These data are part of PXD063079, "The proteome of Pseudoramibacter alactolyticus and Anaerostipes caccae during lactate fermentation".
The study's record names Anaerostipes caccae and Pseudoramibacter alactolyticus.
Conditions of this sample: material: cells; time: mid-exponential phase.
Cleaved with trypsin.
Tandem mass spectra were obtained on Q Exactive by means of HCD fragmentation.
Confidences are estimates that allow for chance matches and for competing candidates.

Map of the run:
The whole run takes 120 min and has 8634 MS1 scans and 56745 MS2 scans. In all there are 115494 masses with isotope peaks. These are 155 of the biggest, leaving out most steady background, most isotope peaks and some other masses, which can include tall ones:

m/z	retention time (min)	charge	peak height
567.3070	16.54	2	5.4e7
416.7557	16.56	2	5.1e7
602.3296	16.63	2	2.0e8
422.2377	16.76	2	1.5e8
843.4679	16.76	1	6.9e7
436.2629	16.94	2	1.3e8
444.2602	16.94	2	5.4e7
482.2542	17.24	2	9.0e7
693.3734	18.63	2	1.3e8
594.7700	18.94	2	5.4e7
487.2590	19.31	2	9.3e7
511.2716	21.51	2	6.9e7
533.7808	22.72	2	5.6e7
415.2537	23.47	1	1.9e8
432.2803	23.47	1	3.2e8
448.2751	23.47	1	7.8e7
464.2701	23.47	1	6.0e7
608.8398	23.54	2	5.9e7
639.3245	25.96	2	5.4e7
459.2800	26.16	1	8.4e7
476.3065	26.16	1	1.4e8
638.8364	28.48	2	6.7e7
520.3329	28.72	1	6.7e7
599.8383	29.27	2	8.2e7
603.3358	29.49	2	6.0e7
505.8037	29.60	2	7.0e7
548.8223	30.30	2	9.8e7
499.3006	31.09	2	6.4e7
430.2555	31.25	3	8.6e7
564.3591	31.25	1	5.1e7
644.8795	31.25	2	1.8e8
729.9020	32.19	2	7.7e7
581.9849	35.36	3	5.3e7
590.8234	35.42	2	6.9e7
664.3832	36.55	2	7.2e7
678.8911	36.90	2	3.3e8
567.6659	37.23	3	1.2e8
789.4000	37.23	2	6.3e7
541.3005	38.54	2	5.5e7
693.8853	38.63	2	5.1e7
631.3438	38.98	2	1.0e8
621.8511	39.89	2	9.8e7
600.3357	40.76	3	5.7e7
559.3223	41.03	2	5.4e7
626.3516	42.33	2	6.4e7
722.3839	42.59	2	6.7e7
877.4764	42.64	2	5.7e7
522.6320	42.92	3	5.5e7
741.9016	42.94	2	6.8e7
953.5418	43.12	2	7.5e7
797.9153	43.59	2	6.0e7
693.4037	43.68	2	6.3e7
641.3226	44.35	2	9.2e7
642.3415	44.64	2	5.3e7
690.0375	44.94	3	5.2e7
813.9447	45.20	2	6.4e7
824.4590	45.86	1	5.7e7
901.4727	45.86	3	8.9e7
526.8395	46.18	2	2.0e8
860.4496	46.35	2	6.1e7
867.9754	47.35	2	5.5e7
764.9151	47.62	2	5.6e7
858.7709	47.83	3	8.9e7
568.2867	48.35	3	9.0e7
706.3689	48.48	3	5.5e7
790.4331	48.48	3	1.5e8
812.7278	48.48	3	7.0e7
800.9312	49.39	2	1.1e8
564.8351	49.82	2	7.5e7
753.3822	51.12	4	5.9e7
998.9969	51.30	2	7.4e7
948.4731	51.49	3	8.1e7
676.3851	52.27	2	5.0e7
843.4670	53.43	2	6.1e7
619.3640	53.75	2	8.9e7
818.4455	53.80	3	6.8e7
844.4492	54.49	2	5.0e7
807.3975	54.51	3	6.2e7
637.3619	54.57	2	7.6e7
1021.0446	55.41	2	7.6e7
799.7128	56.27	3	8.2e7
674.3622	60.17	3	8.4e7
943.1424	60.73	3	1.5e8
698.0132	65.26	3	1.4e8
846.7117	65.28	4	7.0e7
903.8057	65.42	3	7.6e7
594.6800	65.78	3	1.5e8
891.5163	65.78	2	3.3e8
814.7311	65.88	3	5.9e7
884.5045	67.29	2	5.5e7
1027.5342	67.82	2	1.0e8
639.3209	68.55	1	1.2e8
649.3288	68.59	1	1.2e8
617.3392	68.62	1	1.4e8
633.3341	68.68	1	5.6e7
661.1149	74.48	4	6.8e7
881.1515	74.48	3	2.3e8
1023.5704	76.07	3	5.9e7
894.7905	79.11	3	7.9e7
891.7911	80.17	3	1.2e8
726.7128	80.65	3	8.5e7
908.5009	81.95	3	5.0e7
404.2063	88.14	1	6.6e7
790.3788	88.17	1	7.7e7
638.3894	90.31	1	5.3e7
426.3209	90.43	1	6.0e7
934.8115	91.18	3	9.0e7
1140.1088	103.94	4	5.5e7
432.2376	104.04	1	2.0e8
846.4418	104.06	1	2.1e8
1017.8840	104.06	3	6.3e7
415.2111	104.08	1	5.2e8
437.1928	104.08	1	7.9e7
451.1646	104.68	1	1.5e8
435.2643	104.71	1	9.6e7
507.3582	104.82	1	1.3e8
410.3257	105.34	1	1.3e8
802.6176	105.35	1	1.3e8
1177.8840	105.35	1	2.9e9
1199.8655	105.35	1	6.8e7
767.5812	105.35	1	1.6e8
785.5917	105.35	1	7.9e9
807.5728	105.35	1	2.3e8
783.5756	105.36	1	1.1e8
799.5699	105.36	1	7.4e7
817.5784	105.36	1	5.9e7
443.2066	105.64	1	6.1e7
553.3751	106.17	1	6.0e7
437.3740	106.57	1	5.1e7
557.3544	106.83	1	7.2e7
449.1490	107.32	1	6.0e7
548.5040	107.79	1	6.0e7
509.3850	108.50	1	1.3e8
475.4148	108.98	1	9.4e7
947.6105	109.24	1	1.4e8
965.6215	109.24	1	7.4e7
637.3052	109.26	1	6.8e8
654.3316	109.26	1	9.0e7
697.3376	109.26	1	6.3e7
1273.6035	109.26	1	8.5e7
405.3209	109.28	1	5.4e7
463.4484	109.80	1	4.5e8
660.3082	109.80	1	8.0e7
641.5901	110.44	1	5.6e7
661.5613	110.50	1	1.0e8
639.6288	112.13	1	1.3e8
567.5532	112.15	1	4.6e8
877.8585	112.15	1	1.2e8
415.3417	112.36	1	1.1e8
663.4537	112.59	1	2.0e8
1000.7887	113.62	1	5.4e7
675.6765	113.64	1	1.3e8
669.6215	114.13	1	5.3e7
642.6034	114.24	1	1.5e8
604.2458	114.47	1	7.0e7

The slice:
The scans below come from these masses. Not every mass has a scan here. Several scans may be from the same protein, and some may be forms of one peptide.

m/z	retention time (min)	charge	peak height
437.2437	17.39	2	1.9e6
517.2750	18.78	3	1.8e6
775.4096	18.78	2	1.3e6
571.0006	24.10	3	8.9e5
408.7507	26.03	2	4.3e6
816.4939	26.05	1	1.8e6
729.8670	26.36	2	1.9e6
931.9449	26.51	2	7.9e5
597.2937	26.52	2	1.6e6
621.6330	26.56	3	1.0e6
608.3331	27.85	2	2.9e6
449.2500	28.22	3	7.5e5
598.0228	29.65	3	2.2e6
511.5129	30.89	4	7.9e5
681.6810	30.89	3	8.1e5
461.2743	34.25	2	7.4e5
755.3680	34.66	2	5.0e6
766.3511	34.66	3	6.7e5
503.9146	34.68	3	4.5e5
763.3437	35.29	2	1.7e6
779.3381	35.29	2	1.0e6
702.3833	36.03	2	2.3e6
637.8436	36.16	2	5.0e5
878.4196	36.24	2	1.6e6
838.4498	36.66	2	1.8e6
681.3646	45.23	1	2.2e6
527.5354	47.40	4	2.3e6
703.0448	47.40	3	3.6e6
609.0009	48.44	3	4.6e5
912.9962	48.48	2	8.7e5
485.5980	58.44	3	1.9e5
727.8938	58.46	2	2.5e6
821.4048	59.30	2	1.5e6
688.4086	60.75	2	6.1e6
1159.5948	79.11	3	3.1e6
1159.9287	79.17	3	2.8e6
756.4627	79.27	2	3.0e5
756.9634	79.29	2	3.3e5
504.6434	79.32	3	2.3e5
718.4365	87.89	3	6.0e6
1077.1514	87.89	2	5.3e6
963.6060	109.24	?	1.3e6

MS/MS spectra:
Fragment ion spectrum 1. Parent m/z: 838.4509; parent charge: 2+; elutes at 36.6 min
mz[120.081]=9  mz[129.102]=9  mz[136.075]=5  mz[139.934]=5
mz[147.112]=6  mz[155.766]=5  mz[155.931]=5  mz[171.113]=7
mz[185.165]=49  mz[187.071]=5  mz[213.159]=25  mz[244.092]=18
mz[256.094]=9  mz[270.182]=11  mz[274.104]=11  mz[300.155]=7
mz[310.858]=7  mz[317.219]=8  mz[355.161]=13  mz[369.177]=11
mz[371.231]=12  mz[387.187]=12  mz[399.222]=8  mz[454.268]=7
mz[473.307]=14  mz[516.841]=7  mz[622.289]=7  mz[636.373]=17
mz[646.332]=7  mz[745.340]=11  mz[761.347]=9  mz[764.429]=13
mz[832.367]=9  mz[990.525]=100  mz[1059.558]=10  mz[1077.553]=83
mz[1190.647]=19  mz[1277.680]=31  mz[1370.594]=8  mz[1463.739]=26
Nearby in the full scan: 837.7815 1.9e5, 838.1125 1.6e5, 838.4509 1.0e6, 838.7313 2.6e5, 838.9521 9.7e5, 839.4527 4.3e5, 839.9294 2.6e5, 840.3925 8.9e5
ID: VLGESLSPEQYGVAVK - 99%
Protein: ABC transporter, substrate-binding protein, family 3 (HMP0721_1789, E6MIF4)
Ion assignments:
m/z 129.10: y1-H2O
m/z 136.08: immonium Y
m/z 147.11: y1
m/z 171.11: LG internal
m/z 185.17: a2
m/z 187.07: GE internal
m/z 213.16: b2
m/z 256.09: GES-H2O internal
m/z 270.18: b3
m/z 274.10: GES internal
m/z 300.16: LGE internal
m/z 317.22: y3
m/z 355.16: PEQ internal
m/z 371.23: a4
m/z 387.19: LGES internal
m/z 399.22: b4
m/z 473.31: y5
m/z 636.37: y6
m/z 764.43: y7
m/z 990.53: y9
m/z 1059.56: y10-H2O
m/z 1077.55: y10
m/z 1190.65: y11
m/z 1277.68: y12
m/z 1463.74: y14

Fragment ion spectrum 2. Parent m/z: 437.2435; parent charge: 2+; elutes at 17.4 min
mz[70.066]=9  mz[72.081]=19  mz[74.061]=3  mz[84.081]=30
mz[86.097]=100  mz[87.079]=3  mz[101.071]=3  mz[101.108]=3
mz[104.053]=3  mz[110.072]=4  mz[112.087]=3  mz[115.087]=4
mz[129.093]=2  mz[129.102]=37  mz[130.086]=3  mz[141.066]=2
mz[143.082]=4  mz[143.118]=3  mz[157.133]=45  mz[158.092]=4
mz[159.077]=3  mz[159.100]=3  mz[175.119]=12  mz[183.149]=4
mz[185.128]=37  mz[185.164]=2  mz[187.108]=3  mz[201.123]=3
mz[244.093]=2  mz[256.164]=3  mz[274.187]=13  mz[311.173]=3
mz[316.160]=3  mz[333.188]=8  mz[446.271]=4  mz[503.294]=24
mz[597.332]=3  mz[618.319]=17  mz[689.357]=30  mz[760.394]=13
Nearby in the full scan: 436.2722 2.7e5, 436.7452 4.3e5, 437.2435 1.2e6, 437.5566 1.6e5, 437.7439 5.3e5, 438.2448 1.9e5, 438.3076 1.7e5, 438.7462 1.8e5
ID: LAADGISAR - 99%
Protein: Transketolase, pyridine binding domain protein (HMP0721_1322, E6MH37)
Ion assignments:
m/z 86.10: immonium L/I
m/z 112.09: immonium R-NH3
m/z 115.09: AA-CO internal
m/z 141.07: SA-H2O internal
m/z 143.08: AA internal
m/z 157.13: a2
m/z 158.09: y1-NH3
m/z 159.08: SA internal
m/z 175.12: y1
m/z 185.13: b2
m/z 201.12: IS internal
m/z 244.09: ADG internal
m/z 256.16: b3
m/z 316.16: y3-NH3
m/z 333.19: y3
m/z 446.27: y4
m/z 503.29: y5
m/z 618.32: y6
m/z 689.36: y7
m/z 760.39: y8

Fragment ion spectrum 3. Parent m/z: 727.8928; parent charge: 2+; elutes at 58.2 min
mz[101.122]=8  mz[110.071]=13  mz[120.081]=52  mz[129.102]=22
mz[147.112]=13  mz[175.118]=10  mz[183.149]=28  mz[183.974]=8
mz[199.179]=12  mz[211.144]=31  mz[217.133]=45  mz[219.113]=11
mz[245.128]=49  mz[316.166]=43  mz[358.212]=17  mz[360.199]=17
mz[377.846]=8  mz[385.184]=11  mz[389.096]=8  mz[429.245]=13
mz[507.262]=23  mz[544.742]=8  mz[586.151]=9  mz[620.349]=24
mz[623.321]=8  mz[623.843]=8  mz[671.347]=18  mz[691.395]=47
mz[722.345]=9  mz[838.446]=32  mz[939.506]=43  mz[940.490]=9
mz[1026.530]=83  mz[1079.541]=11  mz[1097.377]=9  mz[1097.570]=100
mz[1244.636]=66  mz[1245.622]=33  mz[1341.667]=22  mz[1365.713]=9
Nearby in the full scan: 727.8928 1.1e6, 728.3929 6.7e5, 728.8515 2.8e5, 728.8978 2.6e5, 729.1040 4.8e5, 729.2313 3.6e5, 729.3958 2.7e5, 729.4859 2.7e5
ID: IPFASTFAIFGAGR - 99%
Protein: Transketolase, pyridine binding domain protein (HMP0721_1322, E6MH37)
Ion assignments:
m/z 120.08: immonium F
m/z 175.12: y1
m/z 183.15: a2
m/z 211.14: b2
m/z 217.13: PF-CO internal
m/z 219.11: FA internal
m/z 245.13: PF internal
m/z 316.17: PFA internal
m/z 358.21: b3
m/z 360.20: y4
m/z 429.25: b4
m/z 507.26: y5
m/z 620.35: y6
m/z 671.35: y13^2
m/z 691.40: y7
m/z 838.45: y8
m/z 939.51: y9
m/z 1026.53: y10
m/z 1097.57: y11
m/z 1244.64: y12

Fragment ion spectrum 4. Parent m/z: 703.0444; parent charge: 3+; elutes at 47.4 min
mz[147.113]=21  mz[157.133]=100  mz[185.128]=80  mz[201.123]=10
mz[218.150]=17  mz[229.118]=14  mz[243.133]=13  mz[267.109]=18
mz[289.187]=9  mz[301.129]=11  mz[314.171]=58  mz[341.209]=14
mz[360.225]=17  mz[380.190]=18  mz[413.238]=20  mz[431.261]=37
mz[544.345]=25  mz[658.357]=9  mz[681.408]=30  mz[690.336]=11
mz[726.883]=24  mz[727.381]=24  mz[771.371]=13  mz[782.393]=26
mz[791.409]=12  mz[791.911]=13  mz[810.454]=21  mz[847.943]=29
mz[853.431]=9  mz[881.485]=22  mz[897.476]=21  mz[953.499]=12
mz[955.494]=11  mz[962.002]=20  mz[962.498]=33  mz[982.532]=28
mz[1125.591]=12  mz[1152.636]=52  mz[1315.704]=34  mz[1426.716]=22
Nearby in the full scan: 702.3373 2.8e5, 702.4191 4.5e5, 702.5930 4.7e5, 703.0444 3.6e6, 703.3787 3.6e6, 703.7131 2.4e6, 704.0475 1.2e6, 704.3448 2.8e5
ID: ALEVLEHYGLTAEHIAAAAK - 99%
Protein: Transketolase, pyridine binding domain protein (HMP0721_1322, E6MH37)
Ion assignments:
m/z 147.11: y1
m/z 157.13: a2
m/z 185.13: b2
m/z 201.12: y2-NH3
m/z 218.15: y2
m/z 229.12: EV internal
m/z 243.13: LE internal
m/z 267.11: EH internal
m/z 289.19: y3
m/z 301.13: HY internal
m/z 314.17: b3
m/z 341.21: y7^2
m/z 360.23: y4
m/z 380.19: LEH internal
m/z 413.24: b4
m/z 431.26: y5
m/z 544.35: y6
m/z 658.36: y13^2
m/z 681.41: y7
m/z 726.88: y14^2
m/z 727.38: y14^2 isotope
m/z 782.39: b14^2
m/z 791.41: y15^2
m/z 791.91: y15^2 isotope
m/z 810.45: y8
m/z 847.94: y16^2
m/z 881.49: y9
m/z 897.48: y17^2
m/z 953.50: y18-NH3^2
m/z 955.49: b8
m/z 962.00: y18^2
m/z 962.50: y18^2 isotope
m/z 982.53: y10
m/z 1125.59: b10
m/z 1152.64: y12
m/z 1315.70: y13
m/z 1426.72: b13

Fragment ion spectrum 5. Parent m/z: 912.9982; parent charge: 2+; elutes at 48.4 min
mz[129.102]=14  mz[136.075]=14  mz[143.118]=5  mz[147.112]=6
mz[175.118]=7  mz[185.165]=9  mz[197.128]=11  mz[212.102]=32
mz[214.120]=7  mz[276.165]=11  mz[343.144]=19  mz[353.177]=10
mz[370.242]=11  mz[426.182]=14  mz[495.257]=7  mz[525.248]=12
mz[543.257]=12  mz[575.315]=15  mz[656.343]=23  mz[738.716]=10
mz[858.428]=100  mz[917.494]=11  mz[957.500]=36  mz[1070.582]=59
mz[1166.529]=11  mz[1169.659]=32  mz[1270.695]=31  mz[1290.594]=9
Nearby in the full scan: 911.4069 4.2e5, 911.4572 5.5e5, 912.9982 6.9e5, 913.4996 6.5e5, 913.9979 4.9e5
ID: VLPNMTVLVPADAVETR - 99%
Protein: Transketolase, pyridine binding domain protein (HMP0721_1322, E6MH37)
Ion assignments:
m/z 175.12: y1
m/z 185.17: a2
m/z 197.13: VP internal
m/z 212.10: PN internal
m/z 276.17: y2
m/z 343.14: PNM internal
m/z 543.26: PNMTV internal
m/z 575.32: y5
m/z 656.34: b6
m/z 858.43: y8
m/z 957.50: y9
m/z 1070.58: y10
m/z 1169.66: y11
m/z 1270.70: y12

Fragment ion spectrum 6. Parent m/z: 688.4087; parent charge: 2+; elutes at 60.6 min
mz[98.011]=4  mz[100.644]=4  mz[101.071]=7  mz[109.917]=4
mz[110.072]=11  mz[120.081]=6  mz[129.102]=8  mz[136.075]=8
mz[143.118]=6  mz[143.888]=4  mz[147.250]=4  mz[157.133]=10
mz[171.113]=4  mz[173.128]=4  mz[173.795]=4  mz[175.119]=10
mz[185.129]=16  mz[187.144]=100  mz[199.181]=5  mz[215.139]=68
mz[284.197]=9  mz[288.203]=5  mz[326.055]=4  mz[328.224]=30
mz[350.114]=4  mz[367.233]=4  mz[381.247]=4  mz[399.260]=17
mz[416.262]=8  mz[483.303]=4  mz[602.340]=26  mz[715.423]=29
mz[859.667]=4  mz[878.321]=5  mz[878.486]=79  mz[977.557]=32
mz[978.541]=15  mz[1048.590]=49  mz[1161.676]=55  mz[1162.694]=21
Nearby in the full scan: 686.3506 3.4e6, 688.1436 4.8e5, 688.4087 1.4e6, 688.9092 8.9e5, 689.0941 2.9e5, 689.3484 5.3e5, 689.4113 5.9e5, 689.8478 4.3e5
ID: not identified

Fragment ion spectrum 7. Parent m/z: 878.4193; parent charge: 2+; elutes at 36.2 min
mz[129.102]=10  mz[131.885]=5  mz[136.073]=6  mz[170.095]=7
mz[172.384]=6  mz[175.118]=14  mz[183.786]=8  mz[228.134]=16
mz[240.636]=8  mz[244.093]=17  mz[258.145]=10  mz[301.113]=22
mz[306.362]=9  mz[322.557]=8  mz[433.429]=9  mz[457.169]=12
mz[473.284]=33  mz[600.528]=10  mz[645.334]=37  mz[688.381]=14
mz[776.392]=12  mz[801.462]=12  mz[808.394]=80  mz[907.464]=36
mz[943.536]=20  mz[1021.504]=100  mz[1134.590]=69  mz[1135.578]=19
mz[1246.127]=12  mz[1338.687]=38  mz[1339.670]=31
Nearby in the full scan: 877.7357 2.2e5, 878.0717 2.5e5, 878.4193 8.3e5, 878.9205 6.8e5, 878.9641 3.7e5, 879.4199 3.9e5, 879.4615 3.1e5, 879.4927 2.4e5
ID: SSNEGFINVYGDAGAVR - 99%
Protein: BMC domain protein (HMP0721_2479, E6MKE3)
Ion assignments:
m/z 136.07: immonium Y
m/z 175.12: y1
m/z 228.13: IN internal
m/z 244.09: NE internal
m/z 301.11: NEG internal
m/z 457.17: b5-H2O
m/z 473.28: y5
m/z 645.33: y7
m/z 808.39: y8
m/z 907.46: y9
m/z 1021.50: y10
m/z 1134.59: y11
m/z 1338.69: y13

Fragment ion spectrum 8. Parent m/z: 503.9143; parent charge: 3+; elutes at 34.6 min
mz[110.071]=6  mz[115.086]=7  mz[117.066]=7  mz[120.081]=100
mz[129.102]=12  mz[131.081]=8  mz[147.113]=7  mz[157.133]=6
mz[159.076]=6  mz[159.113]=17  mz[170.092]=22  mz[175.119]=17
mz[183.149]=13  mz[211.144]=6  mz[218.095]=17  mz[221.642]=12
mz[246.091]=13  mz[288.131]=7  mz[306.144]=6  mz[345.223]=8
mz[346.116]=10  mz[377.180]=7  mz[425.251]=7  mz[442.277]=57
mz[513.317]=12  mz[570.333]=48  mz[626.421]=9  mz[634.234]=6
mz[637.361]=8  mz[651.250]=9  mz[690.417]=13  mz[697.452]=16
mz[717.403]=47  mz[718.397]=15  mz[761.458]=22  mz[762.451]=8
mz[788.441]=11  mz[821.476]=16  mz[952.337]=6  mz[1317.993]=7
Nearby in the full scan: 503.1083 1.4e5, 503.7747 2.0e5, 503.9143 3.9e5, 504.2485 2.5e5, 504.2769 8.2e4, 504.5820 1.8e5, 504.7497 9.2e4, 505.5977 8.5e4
ID: ASFAC(cam)NAAFGAPIGR - 99%
Protein: BMC domain protein (HMP0721_2479, E6MKE3)
Ion assignments:
m/z 120.08: immonium F
m/z 131.08: a2
m/z 159.08: b2
m/z 175.12: y1
m/z 183.15: PI-CO internal
m/z 211.14: PI internal
m/z 221.64: y4^2
m/z 288.13: b3-H2O
m/z 306.14: b3
m/z 345.22: y3
m/z 346.12: AC(cam)N internal
m/z 377.18: b4
m/z 425.25: y4-NH3
m/z 442.28: y4
m/z 513.32: y5
m/z 570.33: y6
m/z 634.23: b6-NH3
m/z 651.25: b6
m/z 717.40: y7
m/z 788.44: y8

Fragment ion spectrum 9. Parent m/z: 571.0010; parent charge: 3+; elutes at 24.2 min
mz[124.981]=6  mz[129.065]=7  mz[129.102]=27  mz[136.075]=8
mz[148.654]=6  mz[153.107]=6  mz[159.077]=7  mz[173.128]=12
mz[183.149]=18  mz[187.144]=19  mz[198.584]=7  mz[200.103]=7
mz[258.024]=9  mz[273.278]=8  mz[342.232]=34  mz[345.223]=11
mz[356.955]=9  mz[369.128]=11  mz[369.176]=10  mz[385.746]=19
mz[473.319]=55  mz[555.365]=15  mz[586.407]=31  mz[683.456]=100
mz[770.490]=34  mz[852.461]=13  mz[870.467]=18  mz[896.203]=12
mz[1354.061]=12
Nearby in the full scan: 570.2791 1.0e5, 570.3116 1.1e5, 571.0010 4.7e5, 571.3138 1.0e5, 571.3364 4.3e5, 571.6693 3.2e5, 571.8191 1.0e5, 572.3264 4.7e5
ID: QVGNTIKSAEKPK(ac)LR - 60%
Protein: Site-specific recombinase, phage integrase family (ANACAC_03379, B0MIC6, Anaerostipes caccae), if the peptide is right
Ion assignments:
m/z 342.23: y5^2
m/z 555.37: y4
m/z 683.46: y5

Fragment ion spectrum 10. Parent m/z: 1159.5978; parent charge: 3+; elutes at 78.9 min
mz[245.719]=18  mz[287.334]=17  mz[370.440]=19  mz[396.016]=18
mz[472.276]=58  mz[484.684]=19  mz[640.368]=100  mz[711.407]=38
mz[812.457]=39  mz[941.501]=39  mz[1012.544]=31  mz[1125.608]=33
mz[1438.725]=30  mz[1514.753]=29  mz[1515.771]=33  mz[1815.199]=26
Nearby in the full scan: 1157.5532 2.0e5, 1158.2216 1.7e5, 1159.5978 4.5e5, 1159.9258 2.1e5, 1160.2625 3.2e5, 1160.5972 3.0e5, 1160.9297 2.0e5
ID: ETGAIVTAEEHSVIGGLAGAVC(cam)EVLAETAPAPVEK selected as M+1 - 60%
Protein: Transketolase, pyridine binding domain protein (HMP0721_1322, E6MH37), if the peptide is right
Ion assignments:
m/z 472.28: y4
m/z 640.37: y6
m/z 711.41: y7
m/z 812.46: y8
m/z 941.50: y9
m/z 1012.54: y10
m/z 1125.61: y11

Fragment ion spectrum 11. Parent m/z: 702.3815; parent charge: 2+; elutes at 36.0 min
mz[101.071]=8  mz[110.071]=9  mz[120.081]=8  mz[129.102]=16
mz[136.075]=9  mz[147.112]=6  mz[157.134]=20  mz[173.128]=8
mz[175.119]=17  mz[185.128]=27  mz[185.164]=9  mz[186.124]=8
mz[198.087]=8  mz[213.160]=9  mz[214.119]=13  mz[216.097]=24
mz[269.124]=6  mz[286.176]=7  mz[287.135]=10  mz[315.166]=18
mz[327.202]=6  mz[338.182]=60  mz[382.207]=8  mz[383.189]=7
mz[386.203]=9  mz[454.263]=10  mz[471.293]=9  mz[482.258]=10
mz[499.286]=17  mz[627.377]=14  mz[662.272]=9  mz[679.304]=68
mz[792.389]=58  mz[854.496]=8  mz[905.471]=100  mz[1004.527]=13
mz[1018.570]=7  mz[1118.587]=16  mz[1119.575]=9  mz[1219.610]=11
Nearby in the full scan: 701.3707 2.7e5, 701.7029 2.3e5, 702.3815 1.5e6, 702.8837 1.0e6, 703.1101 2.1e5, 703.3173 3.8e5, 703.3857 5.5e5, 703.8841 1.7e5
ID: LATNVILPEDYR - 99%
Protein: Transketolase, pyridine binding domain protein (HMP0721_1322, E6MH37)
Ion assignments:
m/z 136.08: immonium Y
m/z 157.13: a2
m/z 175.12: y1
m/z 185.13: b2
m/z 185.16: VI-CO internal
m/z 186.12: NV-CO internal
m/z 198.09: TN-H2O internal
m/z 213.16: VI internal
m/z 214.12: NV internal
m/z 216.10: TN internal
m/z 269.12: ATN-H2O internal
m/z 286.18: b3
m/z 287.14: ATN internal
m/z 315.17: TNV internal
m/z 327.20: NVI internal
m/z 338.18: y2
m/z 382.21: b4-H2O
m/z 383.19: b4-NH3
m/z 386.20: ATNV internal
m/z 471.29: a5
m/z 482.26: b5-NH3
m/z 499.29: b5
m/z 662.27: y5-NH3
m/z 679.30: y5
m/z 792.39: y6
m/z 905.47: y7
m/z 1118.59: y9

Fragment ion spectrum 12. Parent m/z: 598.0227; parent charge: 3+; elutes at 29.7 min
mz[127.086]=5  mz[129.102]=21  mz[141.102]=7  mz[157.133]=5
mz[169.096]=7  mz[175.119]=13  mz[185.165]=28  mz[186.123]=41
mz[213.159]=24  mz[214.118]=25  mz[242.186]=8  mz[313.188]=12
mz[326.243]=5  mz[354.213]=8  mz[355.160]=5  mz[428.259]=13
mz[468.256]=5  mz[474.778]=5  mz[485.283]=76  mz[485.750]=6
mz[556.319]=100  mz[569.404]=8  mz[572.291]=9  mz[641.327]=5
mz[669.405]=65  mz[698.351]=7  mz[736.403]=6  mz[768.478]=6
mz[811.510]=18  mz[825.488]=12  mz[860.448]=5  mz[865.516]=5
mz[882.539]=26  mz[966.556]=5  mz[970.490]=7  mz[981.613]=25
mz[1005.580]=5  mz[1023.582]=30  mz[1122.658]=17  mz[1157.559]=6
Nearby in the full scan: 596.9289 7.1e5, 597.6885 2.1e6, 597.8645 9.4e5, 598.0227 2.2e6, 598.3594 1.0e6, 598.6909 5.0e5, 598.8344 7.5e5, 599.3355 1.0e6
ID: VLLKPAGEGTGVIAGGPVR selected as M+1 - 99%
Protein: Small ribosomal subunit protein uS5 (rpsE, E6MHK9)
Ion assignments:
m/z 141.10: PA-CO internal
m/z 169.10: PA internal
m/z 175.12: y1
m/z 185.17: a2
m/z 186.12: y3^2
m/z 213.16: b2
m/z 242.19: LK internal
m/z 326.24: b3
m/z 354.21: y3-NH3
m/z 355.16: PAGE internal
m/z 428.26: y4
m/z 468.26: y5-NH3
m/z 474.78: b10-H2O^2
m/z 485.28: y5
m/z 556.32: y6
m/z 669.41: y7
m/z 768.48: y8
m/z 825.49: y9
m/z 865.52: b9
m/z 966.56: b10
m/z 1005.58: b11-H2O
m/z 1023.58: b11
m/z 1122.66: b12

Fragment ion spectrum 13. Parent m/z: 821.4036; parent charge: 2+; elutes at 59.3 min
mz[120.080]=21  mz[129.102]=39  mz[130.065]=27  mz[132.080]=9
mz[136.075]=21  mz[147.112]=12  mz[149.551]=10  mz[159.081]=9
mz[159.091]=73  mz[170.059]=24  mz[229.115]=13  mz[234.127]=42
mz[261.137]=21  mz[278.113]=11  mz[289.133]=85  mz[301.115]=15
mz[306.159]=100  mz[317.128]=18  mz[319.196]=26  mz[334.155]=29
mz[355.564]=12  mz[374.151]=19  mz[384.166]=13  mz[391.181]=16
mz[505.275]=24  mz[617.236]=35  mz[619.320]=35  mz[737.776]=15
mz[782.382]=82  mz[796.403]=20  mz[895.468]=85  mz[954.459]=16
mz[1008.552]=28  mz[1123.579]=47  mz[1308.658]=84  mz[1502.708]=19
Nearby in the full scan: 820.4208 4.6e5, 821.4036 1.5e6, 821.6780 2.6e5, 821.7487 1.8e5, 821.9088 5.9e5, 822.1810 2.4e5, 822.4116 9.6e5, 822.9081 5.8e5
ID: WFGQDIIYNWTAK - 99%
Protein: ABC transporter, substrate-binding protein, family 3 (HMP0721_1789, E6MIF4)
Ion assignments:
m/z 120.08: immonium F
m/z 129.10: y1-H2O
m/z 136.08: immonium Y
m/z 147.11: y1
m/z 159.09: immonium W
m/z 278.11: YN internal
m/z 301.12: GQD internal
m/z 306.16: a2
m/z 319.20: y3
m/z 334.16: b2
m/z 391.18: b3
m/z 505.28: y4
m/z 617.24: b5-NH3
m/z 619.32: y5
m/z 782.38: y6
m/z 895.47: y7
m/z 1008.55: y8
m/z 1123.58: y9
m/z 1308.66: y11

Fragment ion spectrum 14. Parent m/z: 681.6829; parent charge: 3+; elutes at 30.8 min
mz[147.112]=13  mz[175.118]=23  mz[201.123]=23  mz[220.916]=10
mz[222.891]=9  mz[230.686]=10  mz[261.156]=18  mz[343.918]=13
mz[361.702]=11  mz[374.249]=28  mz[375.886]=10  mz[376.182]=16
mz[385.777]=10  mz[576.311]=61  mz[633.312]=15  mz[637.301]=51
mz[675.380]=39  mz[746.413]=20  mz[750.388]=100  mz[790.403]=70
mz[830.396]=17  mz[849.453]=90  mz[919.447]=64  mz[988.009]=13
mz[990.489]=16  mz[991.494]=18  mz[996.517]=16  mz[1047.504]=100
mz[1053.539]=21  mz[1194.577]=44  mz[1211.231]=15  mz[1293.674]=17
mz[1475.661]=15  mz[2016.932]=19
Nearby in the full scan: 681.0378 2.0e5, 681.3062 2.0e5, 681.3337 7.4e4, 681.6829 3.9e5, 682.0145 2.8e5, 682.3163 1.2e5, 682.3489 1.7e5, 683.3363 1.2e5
ID: GGAGHGSLIVFGAEDVSDAKR - 99%
Protein: BMC domain protein (HMP0721_2479, E6MKE3)
Ion assignments:
m/z 175.12: y1
m/z 201.12: SL internal
m/z 374.25: y3
m/z 576.31: y5
m/z 637.30: b8
m/z 675.38: y6
m/z 750.39: b9
m/z 790.40: y7
m/z 849.45: b10
m/z 919.45: y8
m/z 990.49: y9
m/z 991.49: y9 isotope
m/z 996.52: b11
m/z 1047.50: y10
m/z 1053.54: b12
m/z 1194.58: y11

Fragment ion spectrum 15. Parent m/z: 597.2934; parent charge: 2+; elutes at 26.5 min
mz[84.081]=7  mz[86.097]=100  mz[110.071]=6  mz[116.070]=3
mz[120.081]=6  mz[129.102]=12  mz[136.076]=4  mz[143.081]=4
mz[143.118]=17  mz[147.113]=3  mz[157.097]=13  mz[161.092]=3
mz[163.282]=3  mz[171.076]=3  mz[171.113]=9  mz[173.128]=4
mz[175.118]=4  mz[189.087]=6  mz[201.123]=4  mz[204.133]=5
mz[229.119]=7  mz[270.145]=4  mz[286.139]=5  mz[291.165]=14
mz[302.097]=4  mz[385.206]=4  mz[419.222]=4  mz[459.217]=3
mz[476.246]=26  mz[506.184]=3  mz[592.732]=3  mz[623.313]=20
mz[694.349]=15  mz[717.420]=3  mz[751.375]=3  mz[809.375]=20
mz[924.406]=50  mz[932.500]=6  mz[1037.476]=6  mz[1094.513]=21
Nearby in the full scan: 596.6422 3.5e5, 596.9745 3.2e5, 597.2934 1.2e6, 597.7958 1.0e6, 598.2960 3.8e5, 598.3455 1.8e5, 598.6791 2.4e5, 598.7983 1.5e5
ID: VGIDDAFGQSGK - 99%
Protein: Transketolase, pyridine binding domain protein (HMP0721_1322, E6MH37)
Ion assignments:
m/z 84.08: immonium K-NH3
m/z 86.10: immonium L/I
m/z 120.08: immonium F
m/z 129.10: a2
m/z 143.12: GI-CO internal
m/z 147.11: y1
m/z 157.10: b2
m/z 171.11: GI internal
m/z 201.12: ID-CO internal
m/z 204.13: y2
m/z 229.12: ID internal
m/z 286.14: GID internal
m/z 291.17: y3
m/z 302.10: DDA internal
m/z 385.21: b4
m/z 419.22: y4
m/z 459.22: y5-NH3
m/z 476.25: y5
m/z 623.31: y6
m/z 694.35: y7
m/z 809.38: y8
m/z 924.41: y9
m/z 1037.48: y10
m/z 1094.51: y11

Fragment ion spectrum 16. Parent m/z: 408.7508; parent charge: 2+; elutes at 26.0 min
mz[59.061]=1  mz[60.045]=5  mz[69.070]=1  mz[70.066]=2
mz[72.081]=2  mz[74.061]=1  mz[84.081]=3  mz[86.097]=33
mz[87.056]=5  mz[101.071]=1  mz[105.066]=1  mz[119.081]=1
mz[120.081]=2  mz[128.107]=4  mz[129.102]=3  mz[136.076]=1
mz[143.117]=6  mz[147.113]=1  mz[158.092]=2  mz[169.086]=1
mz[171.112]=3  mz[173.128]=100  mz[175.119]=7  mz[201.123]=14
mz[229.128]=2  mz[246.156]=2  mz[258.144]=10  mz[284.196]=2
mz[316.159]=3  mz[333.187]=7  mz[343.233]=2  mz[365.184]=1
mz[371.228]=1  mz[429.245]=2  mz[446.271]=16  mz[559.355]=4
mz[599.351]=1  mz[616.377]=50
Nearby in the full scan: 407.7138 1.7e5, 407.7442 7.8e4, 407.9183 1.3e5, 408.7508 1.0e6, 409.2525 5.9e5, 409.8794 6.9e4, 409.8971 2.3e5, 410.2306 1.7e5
ID: SIGILSAR - 99%
Protein: BMC domain protein (HMP0721_2479, E6MKE3)
Ion assignments:
m/z 60.05: a1
m/z 86.10: immonium L/I
m/z 143.12: IG-CO internal
m/z 158.09: y1-NH3
m/z 171.11: IG internal
m/z 173.13: a2
m/z 175.12: y1
m/z 201.12: b2
m/z 229.13: y2-NH3
m/z 246.16: y2
m/z 258.14: b3
m/z 284.20: IGI internal
m/z 316.16: y3-NH3
m/z 333.19: y3
m/z 343.23: a4
m/z 371.23: b4
m/z 429.25: y4-NH3
m/z 446.27: y4
m/z 559.36: y5
m/z 599.35: y6-NH3
m/z 616.38: y6

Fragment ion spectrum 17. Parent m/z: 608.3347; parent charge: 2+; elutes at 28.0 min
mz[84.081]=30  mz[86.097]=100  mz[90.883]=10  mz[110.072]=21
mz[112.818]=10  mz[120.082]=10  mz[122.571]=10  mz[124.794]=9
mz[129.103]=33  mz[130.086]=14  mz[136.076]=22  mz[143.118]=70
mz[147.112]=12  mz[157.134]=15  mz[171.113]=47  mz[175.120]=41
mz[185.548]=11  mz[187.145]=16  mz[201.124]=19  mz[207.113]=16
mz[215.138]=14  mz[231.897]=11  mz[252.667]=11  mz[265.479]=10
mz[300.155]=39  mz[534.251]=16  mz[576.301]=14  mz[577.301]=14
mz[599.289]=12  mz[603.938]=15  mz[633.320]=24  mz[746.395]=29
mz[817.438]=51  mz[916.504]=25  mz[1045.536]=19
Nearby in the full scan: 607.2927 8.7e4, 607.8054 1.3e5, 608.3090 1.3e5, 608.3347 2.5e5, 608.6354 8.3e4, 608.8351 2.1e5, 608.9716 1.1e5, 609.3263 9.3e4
ID: AVEVALVETER - 99%
Protein: BMC domain protein (HMP0721_2479, E6MKE3)
Ion assignments:
m/z 86.10: immonium L/I
m/z 143.12: a2
m/z 171.11: b2
m/z 175.12: y1
m/z 300.16: b3
m/z 534.25: y4
m/z 633.32: y5
m/z 746.40: y6
m/z 817.44: y7
m/z 916.50: y8
m/z 1045.54: y9

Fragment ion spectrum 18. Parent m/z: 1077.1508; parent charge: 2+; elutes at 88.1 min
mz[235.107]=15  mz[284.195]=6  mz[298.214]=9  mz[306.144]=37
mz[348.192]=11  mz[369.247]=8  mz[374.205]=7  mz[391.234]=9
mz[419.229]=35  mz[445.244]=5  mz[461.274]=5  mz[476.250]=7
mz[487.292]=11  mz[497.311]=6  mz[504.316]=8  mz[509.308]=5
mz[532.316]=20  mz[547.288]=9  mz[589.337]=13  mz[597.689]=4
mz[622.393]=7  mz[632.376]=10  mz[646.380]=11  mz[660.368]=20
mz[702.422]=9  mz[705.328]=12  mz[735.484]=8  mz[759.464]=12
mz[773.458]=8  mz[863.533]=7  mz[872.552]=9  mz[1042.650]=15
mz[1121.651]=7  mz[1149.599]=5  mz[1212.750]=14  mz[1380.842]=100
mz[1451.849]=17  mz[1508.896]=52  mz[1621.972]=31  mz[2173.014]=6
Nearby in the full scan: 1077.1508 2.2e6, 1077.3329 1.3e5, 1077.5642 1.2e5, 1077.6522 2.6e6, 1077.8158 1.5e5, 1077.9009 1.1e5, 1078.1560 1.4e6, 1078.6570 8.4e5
ID: AYALILGAPAGIGILISDIALK - 99%
Protein: BMC domain protein (HMP0721_2479, E6MKE3)
Ion assignments:
m/z 235.11: b2
m/z 284.20: ILG internal
m/z 298.21: ALI internal
m/z 306.14: b3
m/z 348.19: YAL internal
m/z 391.23: a4
m/z 419.23: b4
m/z 461.27: YALI internal
m/z 504.32: a5
m/z 509.31: PAGIGI internal
m/z 532.32: b5
m/z 646.38: y6
m/z 702.42: b7
m/z 759.46: y7
m/z 773.46: b8
m/z 872.55: y8
m/z 1042.65: y10
m/z 1212.75: y12
m/z 1380.84: y14
m/z 1508.90: y16
m/z 1621.97: y17

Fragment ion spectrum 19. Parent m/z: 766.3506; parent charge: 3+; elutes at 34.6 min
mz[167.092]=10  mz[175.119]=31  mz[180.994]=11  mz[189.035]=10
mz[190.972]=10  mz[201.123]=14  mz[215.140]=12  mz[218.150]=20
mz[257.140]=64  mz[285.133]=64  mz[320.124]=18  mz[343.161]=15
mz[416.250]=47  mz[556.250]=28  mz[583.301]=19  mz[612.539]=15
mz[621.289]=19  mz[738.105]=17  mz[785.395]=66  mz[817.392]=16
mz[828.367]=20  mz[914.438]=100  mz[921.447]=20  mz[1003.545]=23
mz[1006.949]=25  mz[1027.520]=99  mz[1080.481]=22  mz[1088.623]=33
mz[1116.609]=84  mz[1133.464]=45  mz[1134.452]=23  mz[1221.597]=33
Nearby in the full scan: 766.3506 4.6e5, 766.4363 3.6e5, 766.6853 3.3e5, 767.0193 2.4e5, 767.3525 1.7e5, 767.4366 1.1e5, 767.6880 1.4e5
ID: HFGDVYGNDAGHLEFQYTAR - 90%
Protein: BMC domain protein (HMP0721_2479, E6MKE3)
Ion assignments:
m/z 175.12: y1
m/z 257.14: a2
m/z 285.13: b2
m/z 320.12: FGD internal
m/z 556.25: b5
m/z 621.29: y5-NH3
m/z 785.40: y6
m/z 914.44: y7
m/z 1006.95: y18^2
m/z 1027.52: y8
m/z 1080.48: y19^2
m/z 1133.46: b11
m/z 1221.60: y10

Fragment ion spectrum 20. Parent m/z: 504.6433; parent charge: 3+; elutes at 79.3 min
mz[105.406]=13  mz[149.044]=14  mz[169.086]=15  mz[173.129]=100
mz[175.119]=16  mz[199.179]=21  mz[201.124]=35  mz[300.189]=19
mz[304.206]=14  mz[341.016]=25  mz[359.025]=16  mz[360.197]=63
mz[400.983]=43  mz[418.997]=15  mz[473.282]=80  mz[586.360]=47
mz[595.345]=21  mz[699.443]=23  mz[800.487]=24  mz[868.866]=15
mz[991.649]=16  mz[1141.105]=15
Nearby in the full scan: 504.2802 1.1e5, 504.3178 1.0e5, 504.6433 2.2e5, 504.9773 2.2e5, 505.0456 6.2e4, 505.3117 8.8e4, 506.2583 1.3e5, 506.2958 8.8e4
ID: SIVIDALTLILGQR - 99%
Protein: DNA repair protein RecN (recN, E6MGG5)
Ion assignments:
m/z 173.13: a2
m/z 175.12: y1
m/z 201.12: b2
m/z 300.19: b3
m/z 360.20: y3
m/z 473.28: y4
m/z 586.36: y5
m/z 699.44: y6
m/z 800.49: y7

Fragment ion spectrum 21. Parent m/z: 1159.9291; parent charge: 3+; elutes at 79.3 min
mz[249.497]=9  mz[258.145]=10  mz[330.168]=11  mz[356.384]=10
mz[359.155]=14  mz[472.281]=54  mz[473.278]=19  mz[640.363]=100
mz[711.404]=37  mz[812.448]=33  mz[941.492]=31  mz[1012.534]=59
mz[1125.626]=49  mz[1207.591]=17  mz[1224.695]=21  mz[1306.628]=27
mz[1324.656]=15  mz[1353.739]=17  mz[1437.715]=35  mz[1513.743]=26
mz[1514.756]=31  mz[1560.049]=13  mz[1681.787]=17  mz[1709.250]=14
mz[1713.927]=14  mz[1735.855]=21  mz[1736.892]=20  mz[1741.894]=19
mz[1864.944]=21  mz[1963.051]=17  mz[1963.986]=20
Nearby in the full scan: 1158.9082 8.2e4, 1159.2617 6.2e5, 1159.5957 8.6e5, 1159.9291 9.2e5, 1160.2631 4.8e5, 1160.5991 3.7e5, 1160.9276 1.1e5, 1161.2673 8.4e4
ID: ETGAIVTAEEHSVIGGLAGAVC(cam)EVLAETAPAPVEK selected as M+2 - 90%
Protein: Transketolase, pyridine binding domain protein (HMP0721_1322, E6MH37)
Ion assignments:
m/z 258.15: y2-H2O
m/z 359.16: b4
m/z 472.28: y4
m/z 640.36: y6
m/z 711.40: y7
m/z 812.45: y8
m/z 941.49: y9
m/z 1012.53: y10
m/z 1125.63: y11
m/z 1224.70: y12
m/z 1306.63: b13-H2O
m/z 1324.66: b13
m/z 1353.74: y13
m/z 1437.72: b14
m/z 1513.74: y14
m/z 1514.76: y14 isotope
m/z 1735.86: b18
m/z 1963.05: b21
m/z 1963.99: y20-H2O

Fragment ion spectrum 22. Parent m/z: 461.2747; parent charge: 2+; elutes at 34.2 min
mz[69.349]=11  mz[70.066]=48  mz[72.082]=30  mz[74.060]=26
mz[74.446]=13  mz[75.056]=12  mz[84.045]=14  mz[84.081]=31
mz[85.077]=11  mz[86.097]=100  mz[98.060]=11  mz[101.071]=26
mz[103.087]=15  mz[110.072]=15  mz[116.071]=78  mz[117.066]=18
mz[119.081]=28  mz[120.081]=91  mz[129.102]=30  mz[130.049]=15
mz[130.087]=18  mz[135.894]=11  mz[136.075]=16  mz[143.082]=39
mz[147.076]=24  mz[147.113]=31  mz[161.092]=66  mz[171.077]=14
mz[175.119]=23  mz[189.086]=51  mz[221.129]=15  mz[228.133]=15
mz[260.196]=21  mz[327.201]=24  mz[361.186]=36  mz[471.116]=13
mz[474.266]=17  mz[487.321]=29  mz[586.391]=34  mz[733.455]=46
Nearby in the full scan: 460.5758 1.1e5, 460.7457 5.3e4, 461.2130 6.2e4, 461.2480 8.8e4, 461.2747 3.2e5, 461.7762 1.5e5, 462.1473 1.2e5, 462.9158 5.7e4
ID: STFVNLIK - 98%
Protein: DUF4854 domain-containing protein (HMP0721_0781, E6MFJ8)
Ion assignments:
m/z 72.08: immonium V
m/z 74.06: immonium T
m/z 84.08: immonium K-NH3
m/z 86.10: immonium L/I
m/z 120.08: immonium F
m/z 129.10: y1-H2O
m/z 130.09: y1-NH3
m/z 147.11: y1
m/z 161.09: a2
m/z 171.08: b2-H2O
m/z 189.09: b2
m/z 228.13: NL internal
m/z 260.20: y2
m/z 327.20: VNL internal
m/z 361.19: FVN internal
m/z 474.27: FVNL internal
m/z 487.32: y4
m/z 586.39: y5
m/z 733.46: y6

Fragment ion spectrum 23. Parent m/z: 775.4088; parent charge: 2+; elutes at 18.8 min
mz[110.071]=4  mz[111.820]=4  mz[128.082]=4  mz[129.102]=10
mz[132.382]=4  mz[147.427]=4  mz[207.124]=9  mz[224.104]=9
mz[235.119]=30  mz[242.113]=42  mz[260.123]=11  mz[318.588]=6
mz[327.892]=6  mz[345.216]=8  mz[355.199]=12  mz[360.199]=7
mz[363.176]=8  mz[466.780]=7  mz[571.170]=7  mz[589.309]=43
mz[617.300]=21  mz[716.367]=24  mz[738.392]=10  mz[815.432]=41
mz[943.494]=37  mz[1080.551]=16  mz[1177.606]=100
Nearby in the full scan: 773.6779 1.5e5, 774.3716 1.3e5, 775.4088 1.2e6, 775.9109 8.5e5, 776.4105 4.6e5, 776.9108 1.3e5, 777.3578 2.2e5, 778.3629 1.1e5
ID: GTTIPHQVVGAEGAGR - 99%
Protein: Small ribosomal subunit protein uS5 (rpsE, E6MHK9)
Ion assignments:
m/z 110.07: immonium H
m/z 207.12: PH-CO internal
m/z 235.12: PH internal
m/z 242.11: b3-H2O
m/z 260.12: b3
m/z 355.20: b4-H2O
m/z 360.20: y4
m/z 363.18: PHQ internal
m/z 589.31: y12^2
m/z 617.30: y7
m/z 716.37: y8
m/z 815.43: y9
m/z 943.49: y10
m/z 1080.55: y11
m/z 1177.61: y12

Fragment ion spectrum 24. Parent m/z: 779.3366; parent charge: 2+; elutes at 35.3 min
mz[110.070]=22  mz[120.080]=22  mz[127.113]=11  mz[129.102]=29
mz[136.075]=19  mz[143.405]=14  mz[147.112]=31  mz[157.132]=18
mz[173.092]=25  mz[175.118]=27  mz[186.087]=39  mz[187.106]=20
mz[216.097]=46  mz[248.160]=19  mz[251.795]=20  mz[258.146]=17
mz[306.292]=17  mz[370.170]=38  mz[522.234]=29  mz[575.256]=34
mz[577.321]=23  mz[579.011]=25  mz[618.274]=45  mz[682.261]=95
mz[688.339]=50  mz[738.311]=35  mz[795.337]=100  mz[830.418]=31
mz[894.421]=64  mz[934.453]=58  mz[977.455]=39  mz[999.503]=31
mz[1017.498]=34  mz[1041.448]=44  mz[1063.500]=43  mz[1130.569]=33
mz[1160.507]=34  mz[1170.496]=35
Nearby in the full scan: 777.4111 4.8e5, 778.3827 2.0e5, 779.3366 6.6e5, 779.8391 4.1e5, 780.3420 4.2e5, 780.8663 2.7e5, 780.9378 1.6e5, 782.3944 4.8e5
ID: ATNTEM(ox)VIC(cam)EM(ox)AR - 99%
Protein: BMC domain protein (HMP0721_2479, E6MKE3)
Ion assignments:
m/z 173.09: b2
m/z 175.12: y1
m/z 370.17: b4-H2O
m/z 522.23: y4
m/z 682.26: y5
m/z 795.34: y6
m/z 830.42: y7-CH4SO
m/z 894.42: y7
m/z 977.46: y8-CH4SO
m/z 1041.45: y8
m/z 1170.50: y9

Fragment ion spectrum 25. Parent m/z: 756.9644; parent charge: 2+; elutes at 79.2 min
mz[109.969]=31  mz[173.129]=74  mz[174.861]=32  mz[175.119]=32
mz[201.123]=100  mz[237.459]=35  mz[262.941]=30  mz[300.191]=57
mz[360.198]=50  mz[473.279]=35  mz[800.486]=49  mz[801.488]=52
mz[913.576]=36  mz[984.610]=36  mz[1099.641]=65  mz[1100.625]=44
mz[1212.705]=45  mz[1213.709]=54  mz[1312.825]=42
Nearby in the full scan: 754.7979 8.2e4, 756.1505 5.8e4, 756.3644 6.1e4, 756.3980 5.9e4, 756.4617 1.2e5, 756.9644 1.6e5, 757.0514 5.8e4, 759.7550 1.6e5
ID: SIVIDALTLILGQR selected as M+1 - 99%
Protein: DNA repair protein RecN (recN, E6MGG5)
Ion assignments:
m/z 173.13: a2
m/z 175.12: y1
m/z 201.12: b2
m/z 300.19: b3
m/z 360.20: y3
m/z 473.28: y4
m/z 800.49: y7
m/z 801.49: y7 isotope
m/z 913.58: y8
m/z 984.61: y9
m/z 1099.64: y10
m/z 1212.71: y11
m/z 1213.71: y11 isotope

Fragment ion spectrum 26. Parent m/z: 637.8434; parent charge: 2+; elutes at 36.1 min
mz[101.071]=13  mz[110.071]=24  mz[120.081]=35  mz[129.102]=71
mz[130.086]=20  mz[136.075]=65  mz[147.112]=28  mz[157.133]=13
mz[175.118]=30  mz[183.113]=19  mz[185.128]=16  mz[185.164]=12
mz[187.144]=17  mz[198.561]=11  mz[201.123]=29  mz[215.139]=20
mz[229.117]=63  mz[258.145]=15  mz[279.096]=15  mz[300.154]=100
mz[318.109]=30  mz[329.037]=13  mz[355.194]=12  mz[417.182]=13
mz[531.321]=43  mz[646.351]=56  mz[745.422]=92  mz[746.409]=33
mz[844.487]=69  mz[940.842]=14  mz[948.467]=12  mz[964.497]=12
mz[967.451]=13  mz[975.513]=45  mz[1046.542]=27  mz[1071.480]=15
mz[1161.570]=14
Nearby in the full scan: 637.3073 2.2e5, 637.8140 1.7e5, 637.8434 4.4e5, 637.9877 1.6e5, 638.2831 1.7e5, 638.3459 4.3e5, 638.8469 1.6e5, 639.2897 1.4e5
ID: IDAMVVDSVVAR - 99%
Protein: ABC transporter, substrate-binding protein, family 3 (HMP0721_1789, E6MIF4)
Ion assignments:
m/z 175.12: y1
m/z 201.12: a2
m/z 229.12: b2
m/z 300.15: b3
m/z 318.11: DAM internal
m/z 417.18: DAMV internal
m/z 531.32: y5
m/z 646.35: y6
m/z 745.42: y7
m/z 844.49: y8
m/z 975.51: y9
m/z 1161.57: y11

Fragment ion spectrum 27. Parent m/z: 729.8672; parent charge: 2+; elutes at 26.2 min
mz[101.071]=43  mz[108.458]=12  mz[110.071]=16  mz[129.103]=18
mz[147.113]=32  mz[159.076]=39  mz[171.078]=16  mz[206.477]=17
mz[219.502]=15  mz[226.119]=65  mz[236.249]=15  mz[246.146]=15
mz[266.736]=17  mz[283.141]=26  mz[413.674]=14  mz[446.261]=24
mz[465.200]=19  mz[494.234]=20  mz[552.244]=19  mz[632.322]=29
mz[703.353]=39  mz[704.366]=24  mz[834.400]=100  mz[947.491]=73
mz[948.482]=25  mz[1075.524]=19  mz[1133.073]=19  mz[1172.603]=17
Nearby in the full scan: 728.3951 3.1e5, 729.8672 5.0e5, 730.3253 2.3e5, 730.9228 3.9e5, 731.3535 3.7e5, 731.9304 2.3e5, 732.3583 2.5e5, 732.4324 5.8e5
ID: TGAGPQIMAADEAVK - 99%
Protein: BMC domain protein (HMP0721_2479, E6MKE3)
Ion assignments:
m/z 101.07: immonium Q
m/z 129.10: y1-H2O
m/z 147.11: y1
m/z 159.08: b2
m/z 226.12: PQ internal
m/z 283.14: GPQ internal
m/z 446.26: y4
m/z 494.23: b6-H2O
m/z 632.32: y6
m/z 703.35: y7
m/z 834.40: y8
m/z 947.49: y9
m/z 1075.52: y10
m/z 1172.60: y11

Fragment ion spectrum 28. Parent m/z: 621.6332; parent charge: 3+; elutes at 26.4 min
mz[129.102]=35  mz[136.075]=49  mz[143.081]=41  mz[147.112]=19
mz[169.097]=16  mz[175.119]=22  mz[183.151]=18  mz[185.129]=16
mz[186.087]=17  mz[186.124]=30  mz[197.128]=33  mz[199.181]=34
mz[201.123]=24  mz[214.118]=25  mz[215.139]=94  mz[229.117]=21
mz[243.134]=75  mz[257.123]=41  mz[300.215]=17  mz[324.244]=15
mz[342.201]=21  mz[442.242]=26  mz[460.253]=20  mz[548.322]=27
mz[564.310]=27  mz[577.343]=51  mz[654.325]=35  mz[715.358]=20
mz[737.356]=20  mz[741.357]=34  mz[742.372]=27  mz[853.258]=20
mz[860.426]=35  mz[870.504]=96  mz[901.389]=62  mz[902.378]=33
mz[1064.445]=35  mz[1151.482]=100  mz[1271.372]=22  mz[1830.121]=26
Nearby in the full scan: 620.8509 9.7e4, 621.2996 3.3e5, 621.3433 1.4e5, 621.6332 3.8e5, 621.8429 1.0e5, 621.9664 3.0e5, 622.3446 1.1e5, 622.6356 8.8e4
ID: AANVELISYC(cam)SPDHGTK selected as M+1 - 99%
Protein: BMC domain protein (HMP0721_2479, E6MKE3)
Ion assignments:
m/z 129.10: y1-H2O
m/z 136.08: immonium Y
m/z 143.08: b2
m/z 147.11: y1
m/z 257.12: b3
m/z 342.20: VEL internal
m/z 442.24: y4
m/z 654.33: y6
m/z 741.36: y7
m/z 901.39: y8
m/z 1064.45: y9
m/z 1151.48: y10

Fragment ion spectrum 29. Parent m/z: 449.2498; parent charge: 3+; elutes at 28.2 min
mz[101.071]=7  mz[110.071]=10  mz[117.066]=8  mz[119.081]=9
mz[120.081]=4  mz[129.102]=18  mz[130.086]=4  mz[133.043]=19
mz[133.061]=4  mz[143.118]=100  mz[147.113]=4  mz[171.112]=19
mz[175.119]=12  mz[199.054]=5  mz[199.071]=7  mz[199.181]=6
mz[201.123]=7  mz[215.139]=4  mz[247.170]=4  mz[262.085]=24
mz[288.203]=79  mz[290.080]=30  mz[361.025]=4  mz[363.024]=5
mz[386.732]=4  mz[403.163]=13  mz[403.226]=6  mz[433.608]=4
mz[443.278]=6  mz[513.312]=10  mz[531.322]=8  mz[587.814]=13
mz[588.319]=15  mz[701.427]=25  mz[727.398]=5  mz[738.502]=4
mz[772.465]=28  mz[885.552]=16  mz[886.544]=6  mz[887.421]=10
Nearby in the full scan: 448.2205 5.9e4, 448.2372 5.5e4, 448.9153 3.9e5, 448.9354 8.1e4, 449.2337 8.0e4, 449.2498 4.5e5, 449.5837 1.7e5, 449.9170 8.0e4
ID: AVC(cam)ELAGIKDIR selected as M+1 - 99%
Protein: Small ribosomal subunit protein uS5 (rpsE, E6MHK9)
Ion assignments:
m/z 133.04: immonium C(cam)
m/z 143.12: a2
m/z 171.11: b2
m/z 175.12: y1
m/z 262.09: C(cam)E-CO internal
m/z 288.20: y2
m/z 290.08: C(cam)E internal
m/z 386.73: y7^2
m/z 403.16: C(cam)EL internal
m/z 403.23: y3
m/z 443.28: y8^2
m/z 513.31: y4-H2O
m/z 531.32: y4
m/z 587.81: y10^2
m/z 588.32: y10^2 isotope
m/z 701.43: y6
m/z 772.47: y7
m/z 885.55: y8

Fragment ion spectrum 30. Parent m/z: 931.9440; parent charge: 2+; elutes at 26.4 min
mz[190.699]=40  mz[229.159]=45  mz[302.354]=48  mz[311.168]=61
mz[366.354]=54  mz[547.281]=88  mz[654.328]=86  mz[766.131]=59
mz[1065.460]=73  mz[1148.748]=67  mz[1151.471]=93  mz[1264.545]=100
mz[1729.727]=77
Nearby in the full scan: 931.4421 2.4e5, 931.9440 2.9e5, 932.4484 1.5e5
ID: AANVELISYC(cam)SPDHGTK selected as M+1 - 60%
Protein: BMC domain protein (HMP0721_2479, E6MKE3), if the peptide is right
Ion assignments:
m/z 654.33: y6
m/z 1151.47: y10
m/z 1264.55: y11

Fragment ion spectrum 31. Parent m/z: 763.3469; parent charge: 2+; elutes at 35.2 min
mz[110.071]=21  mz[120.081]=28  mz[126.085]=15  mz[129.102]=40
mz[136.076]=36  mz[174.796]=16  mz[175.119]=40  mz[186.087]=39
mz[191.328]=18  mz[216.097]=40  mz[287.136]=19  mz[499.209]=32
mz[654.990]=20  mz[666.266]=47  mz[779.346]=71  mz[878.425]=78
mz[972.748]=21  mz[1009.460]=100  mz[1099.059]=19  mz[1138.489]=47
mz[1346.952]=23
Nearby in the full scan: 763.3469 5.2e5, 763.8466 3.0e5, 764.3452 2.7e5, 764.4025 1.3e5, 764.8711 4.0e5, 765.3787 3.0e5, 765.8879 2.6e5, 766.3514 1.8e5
ID: ATNTEMVIC(cam)EMAR - 98%
Protein: BMC domain protein (HMP0721_2479, E6MKE3)
Ion assignments:
m/z 175.12: y1
m/z 216.10: TN internal
m/z 287.14: b3
m/z 499.21: b5-H2O
m/z 666.27: y5
m/z 779.35: y6
m/z 878.43: y7
m/z 1009.46: y8
m/z 1138.49: y9

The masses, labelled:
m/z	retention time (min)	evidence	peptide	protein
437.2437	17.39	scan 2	LAADGISAR	Transketolase, pyridine binding domain protein (E6MH37)
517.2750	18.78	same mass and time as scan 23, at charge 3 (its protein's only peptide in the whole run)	GTTIPHQVVGAEGAGR	rpsE (rests on one peptide)
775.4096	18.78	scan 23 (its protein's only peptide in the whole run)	GTTIPHQVVGAEGAGR	rpsE (rests on one peptide)
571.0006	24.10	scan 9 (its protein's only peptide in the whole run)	QVGNTIKSAEKPK(ac)LR (uncertain)	Site-specific recombinase, phage integrase family (B0MIC6), if the peptide is right (rests on one peptide)
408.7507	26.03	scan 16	SIGILSAR	BMC domain protein (E6MKE3)
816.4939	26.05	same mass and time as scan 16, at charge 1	SIGILSAR	BMC domain protein (E6MKE3)
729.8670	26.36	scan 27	TGAGPQIMAADEAVK	BMC domain protein (E6MKE3)
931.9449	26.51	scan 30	AANVELISYC(cam)SPDHGTK selected as M+1 (uncertain)	BMC domain protein (E6MKE3), if the peptide is right
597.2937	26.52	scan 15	VGIDDAFGQSGK	Transketolase, pyridine binding domain protein (E6MH37)
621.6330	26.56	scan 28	AANVELISYC(cam)SPDHGTK selected as M+1	BMC domain protein (E6MKE3)
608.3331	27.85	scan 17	AVEVALVETER	BMC domain protein (E6MKE3)
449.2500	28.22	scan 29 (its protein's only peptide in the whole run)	AVC(cam)ELAGIKDIR selected as M+1	rpsE (rests on one peptide)
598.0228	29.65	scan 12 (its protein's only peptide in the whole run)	VLLKPAGEGTGVIAGGPVR selected as M+1	rpsE (rests on one peptide)
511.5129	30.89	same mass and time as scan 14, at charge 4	GGAGHGSLIVFGAEDVSDAKR	BMC domain protein (E6MKE3)
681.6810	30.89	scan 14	GGAGHGSLIVFGAEDVSDAKR	BMC domain protein (E6MKE3)
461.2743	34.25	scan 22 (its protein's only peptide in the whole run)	STFVNLIK	DUF4854 domain-containing protein (E6MFJ8) (rests on one peptide)
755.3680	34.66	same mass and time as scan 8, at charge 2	ASFAC(cam)NAAFGAPIGR	BMC domain protein (E6MKE3)
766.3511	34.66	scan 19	HFGDVYGNDAGHLEFQYTAR	BMC domain protein (E6MKE3)
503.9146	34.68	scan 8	ASFAC(cam)NAAFGAPIGR	BMC domain protein (E6MKE3)
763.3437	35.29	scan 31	ATNTEMVIC(cam)EMAR	BMC domain protein (E6MKE3)
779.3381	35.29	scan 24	ATNTEM(ox)VIC(cam)EM(ox)AR	BMC domain protein (E6MKE3)
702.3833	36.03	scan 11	LATNVILPEDYR	Transketolase, pyridine binding domain protein (E6MH37)
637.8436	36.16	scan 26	IDAMVVDSVVAR	ABC transporter, substrate-binding protein, family 3 (E6MIF4)
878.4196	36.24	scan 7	SSNEGFINVYGDAGAVR	BMC domain protein (E6MKE3)
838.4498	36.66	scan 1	VLGESLSPEQYGVAVK	ABC transporter, substrate-binding protein, family 3 (E6MIF4)
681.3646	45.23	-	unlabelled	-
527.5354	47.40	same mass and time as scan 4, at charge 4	ALEVLEHYGLTAEHIAAAAK	Transketolase, pyridine binding domain protein (E6MH37)
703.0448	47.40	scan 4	ALEVLEHYGLTAEHIAAAAK	Transketolase, pyridine binding domain protein (E6MH37)
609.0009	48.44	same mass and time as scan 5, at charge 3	VLPNMTVLVPADAVETR	Transketolase, pyridine binding domain protein (E6MH37)
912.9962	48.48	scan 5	VLPNMTVLVPADAVETR	Transketolase, pyridine binding domain protein (E6MH37)
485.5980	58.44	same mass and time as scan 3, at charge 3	IPFASTFAIFGAGR	Transketolase, pyridine binding domain protein (E6MH37)
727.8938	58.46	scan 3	IPFASTFAIFGAGR	Transketolase, pyridine binding domain protein (E6MH37)
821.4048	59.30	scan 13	WFGQDIIYNWTAK	ABC transporter, substrate-binding protein, family 3 (E6MIF4)
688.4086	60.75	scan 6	unlabelled	-
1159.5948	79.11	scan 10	ETGAIVTAEEHSVIGGLAGAVC(cam)EVLAETAPAPVEK selected as M+1 (uncertain)	Transketolase, pyridine binding domain protein (E6MH37), if the peptide is right
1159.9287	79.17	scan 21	ETGAIVTAEEHSVIGGLAGAVC(cam)EVLAETAPAPVEK selected as M+2	Transketolase, pyridine binding domain protein (E6MH37)
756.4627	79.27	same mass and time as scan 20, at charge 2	SIVIDALTLILGQR	recN
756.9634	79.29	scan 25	SIVIDALTLILGQR selected as M+1	recN
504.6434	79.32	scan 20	SIVIDALTLILGQR	recN
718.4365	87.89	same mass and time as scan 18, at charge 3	AYALILGAPAGIGILISDIALK	BMC domain protein (E6MKE3)
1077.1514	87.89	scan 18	AYALILGAPAGIGILISDIALK	BMC domain protein (E6MKE3)
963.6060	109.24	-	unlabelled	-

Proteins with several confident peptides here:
- Scans 1, 13 and 26: 3 peptides of ABC transporter, substrate-binding protein, family 3 (HMP0721_1789, E6MIF4). These scans cover residues 192-203, 215-230 and 260-272 of its 272 residues.
- Scans 2, 3, 4, 5, 11, 15 and 21: 7 peptides of Transketolase, pyridine binding domain protein (HMP0721_1322, E6MH37). These scans cover residues 71-84, 129-145, 165-176, 210-218 and 239-305 of its 311 residues. Scan 10 may belong here too.
- Scans 7, 8, 14, 16, 17, 18, 19, 24, 27, 28 and 31: 10 peptides of BMC domain protein (HMP0721_2479, E6MKE3). These scans cover residues 70-105 and 109-231 of its 260 residues. Scan 30 may belong here too.
- Scans 12, 23 and 29: 3 peptides of Small ribosomal subunit protein uS5 (rpsE, E6MHK9). These scans cover residues 80-126 of its 168 residues.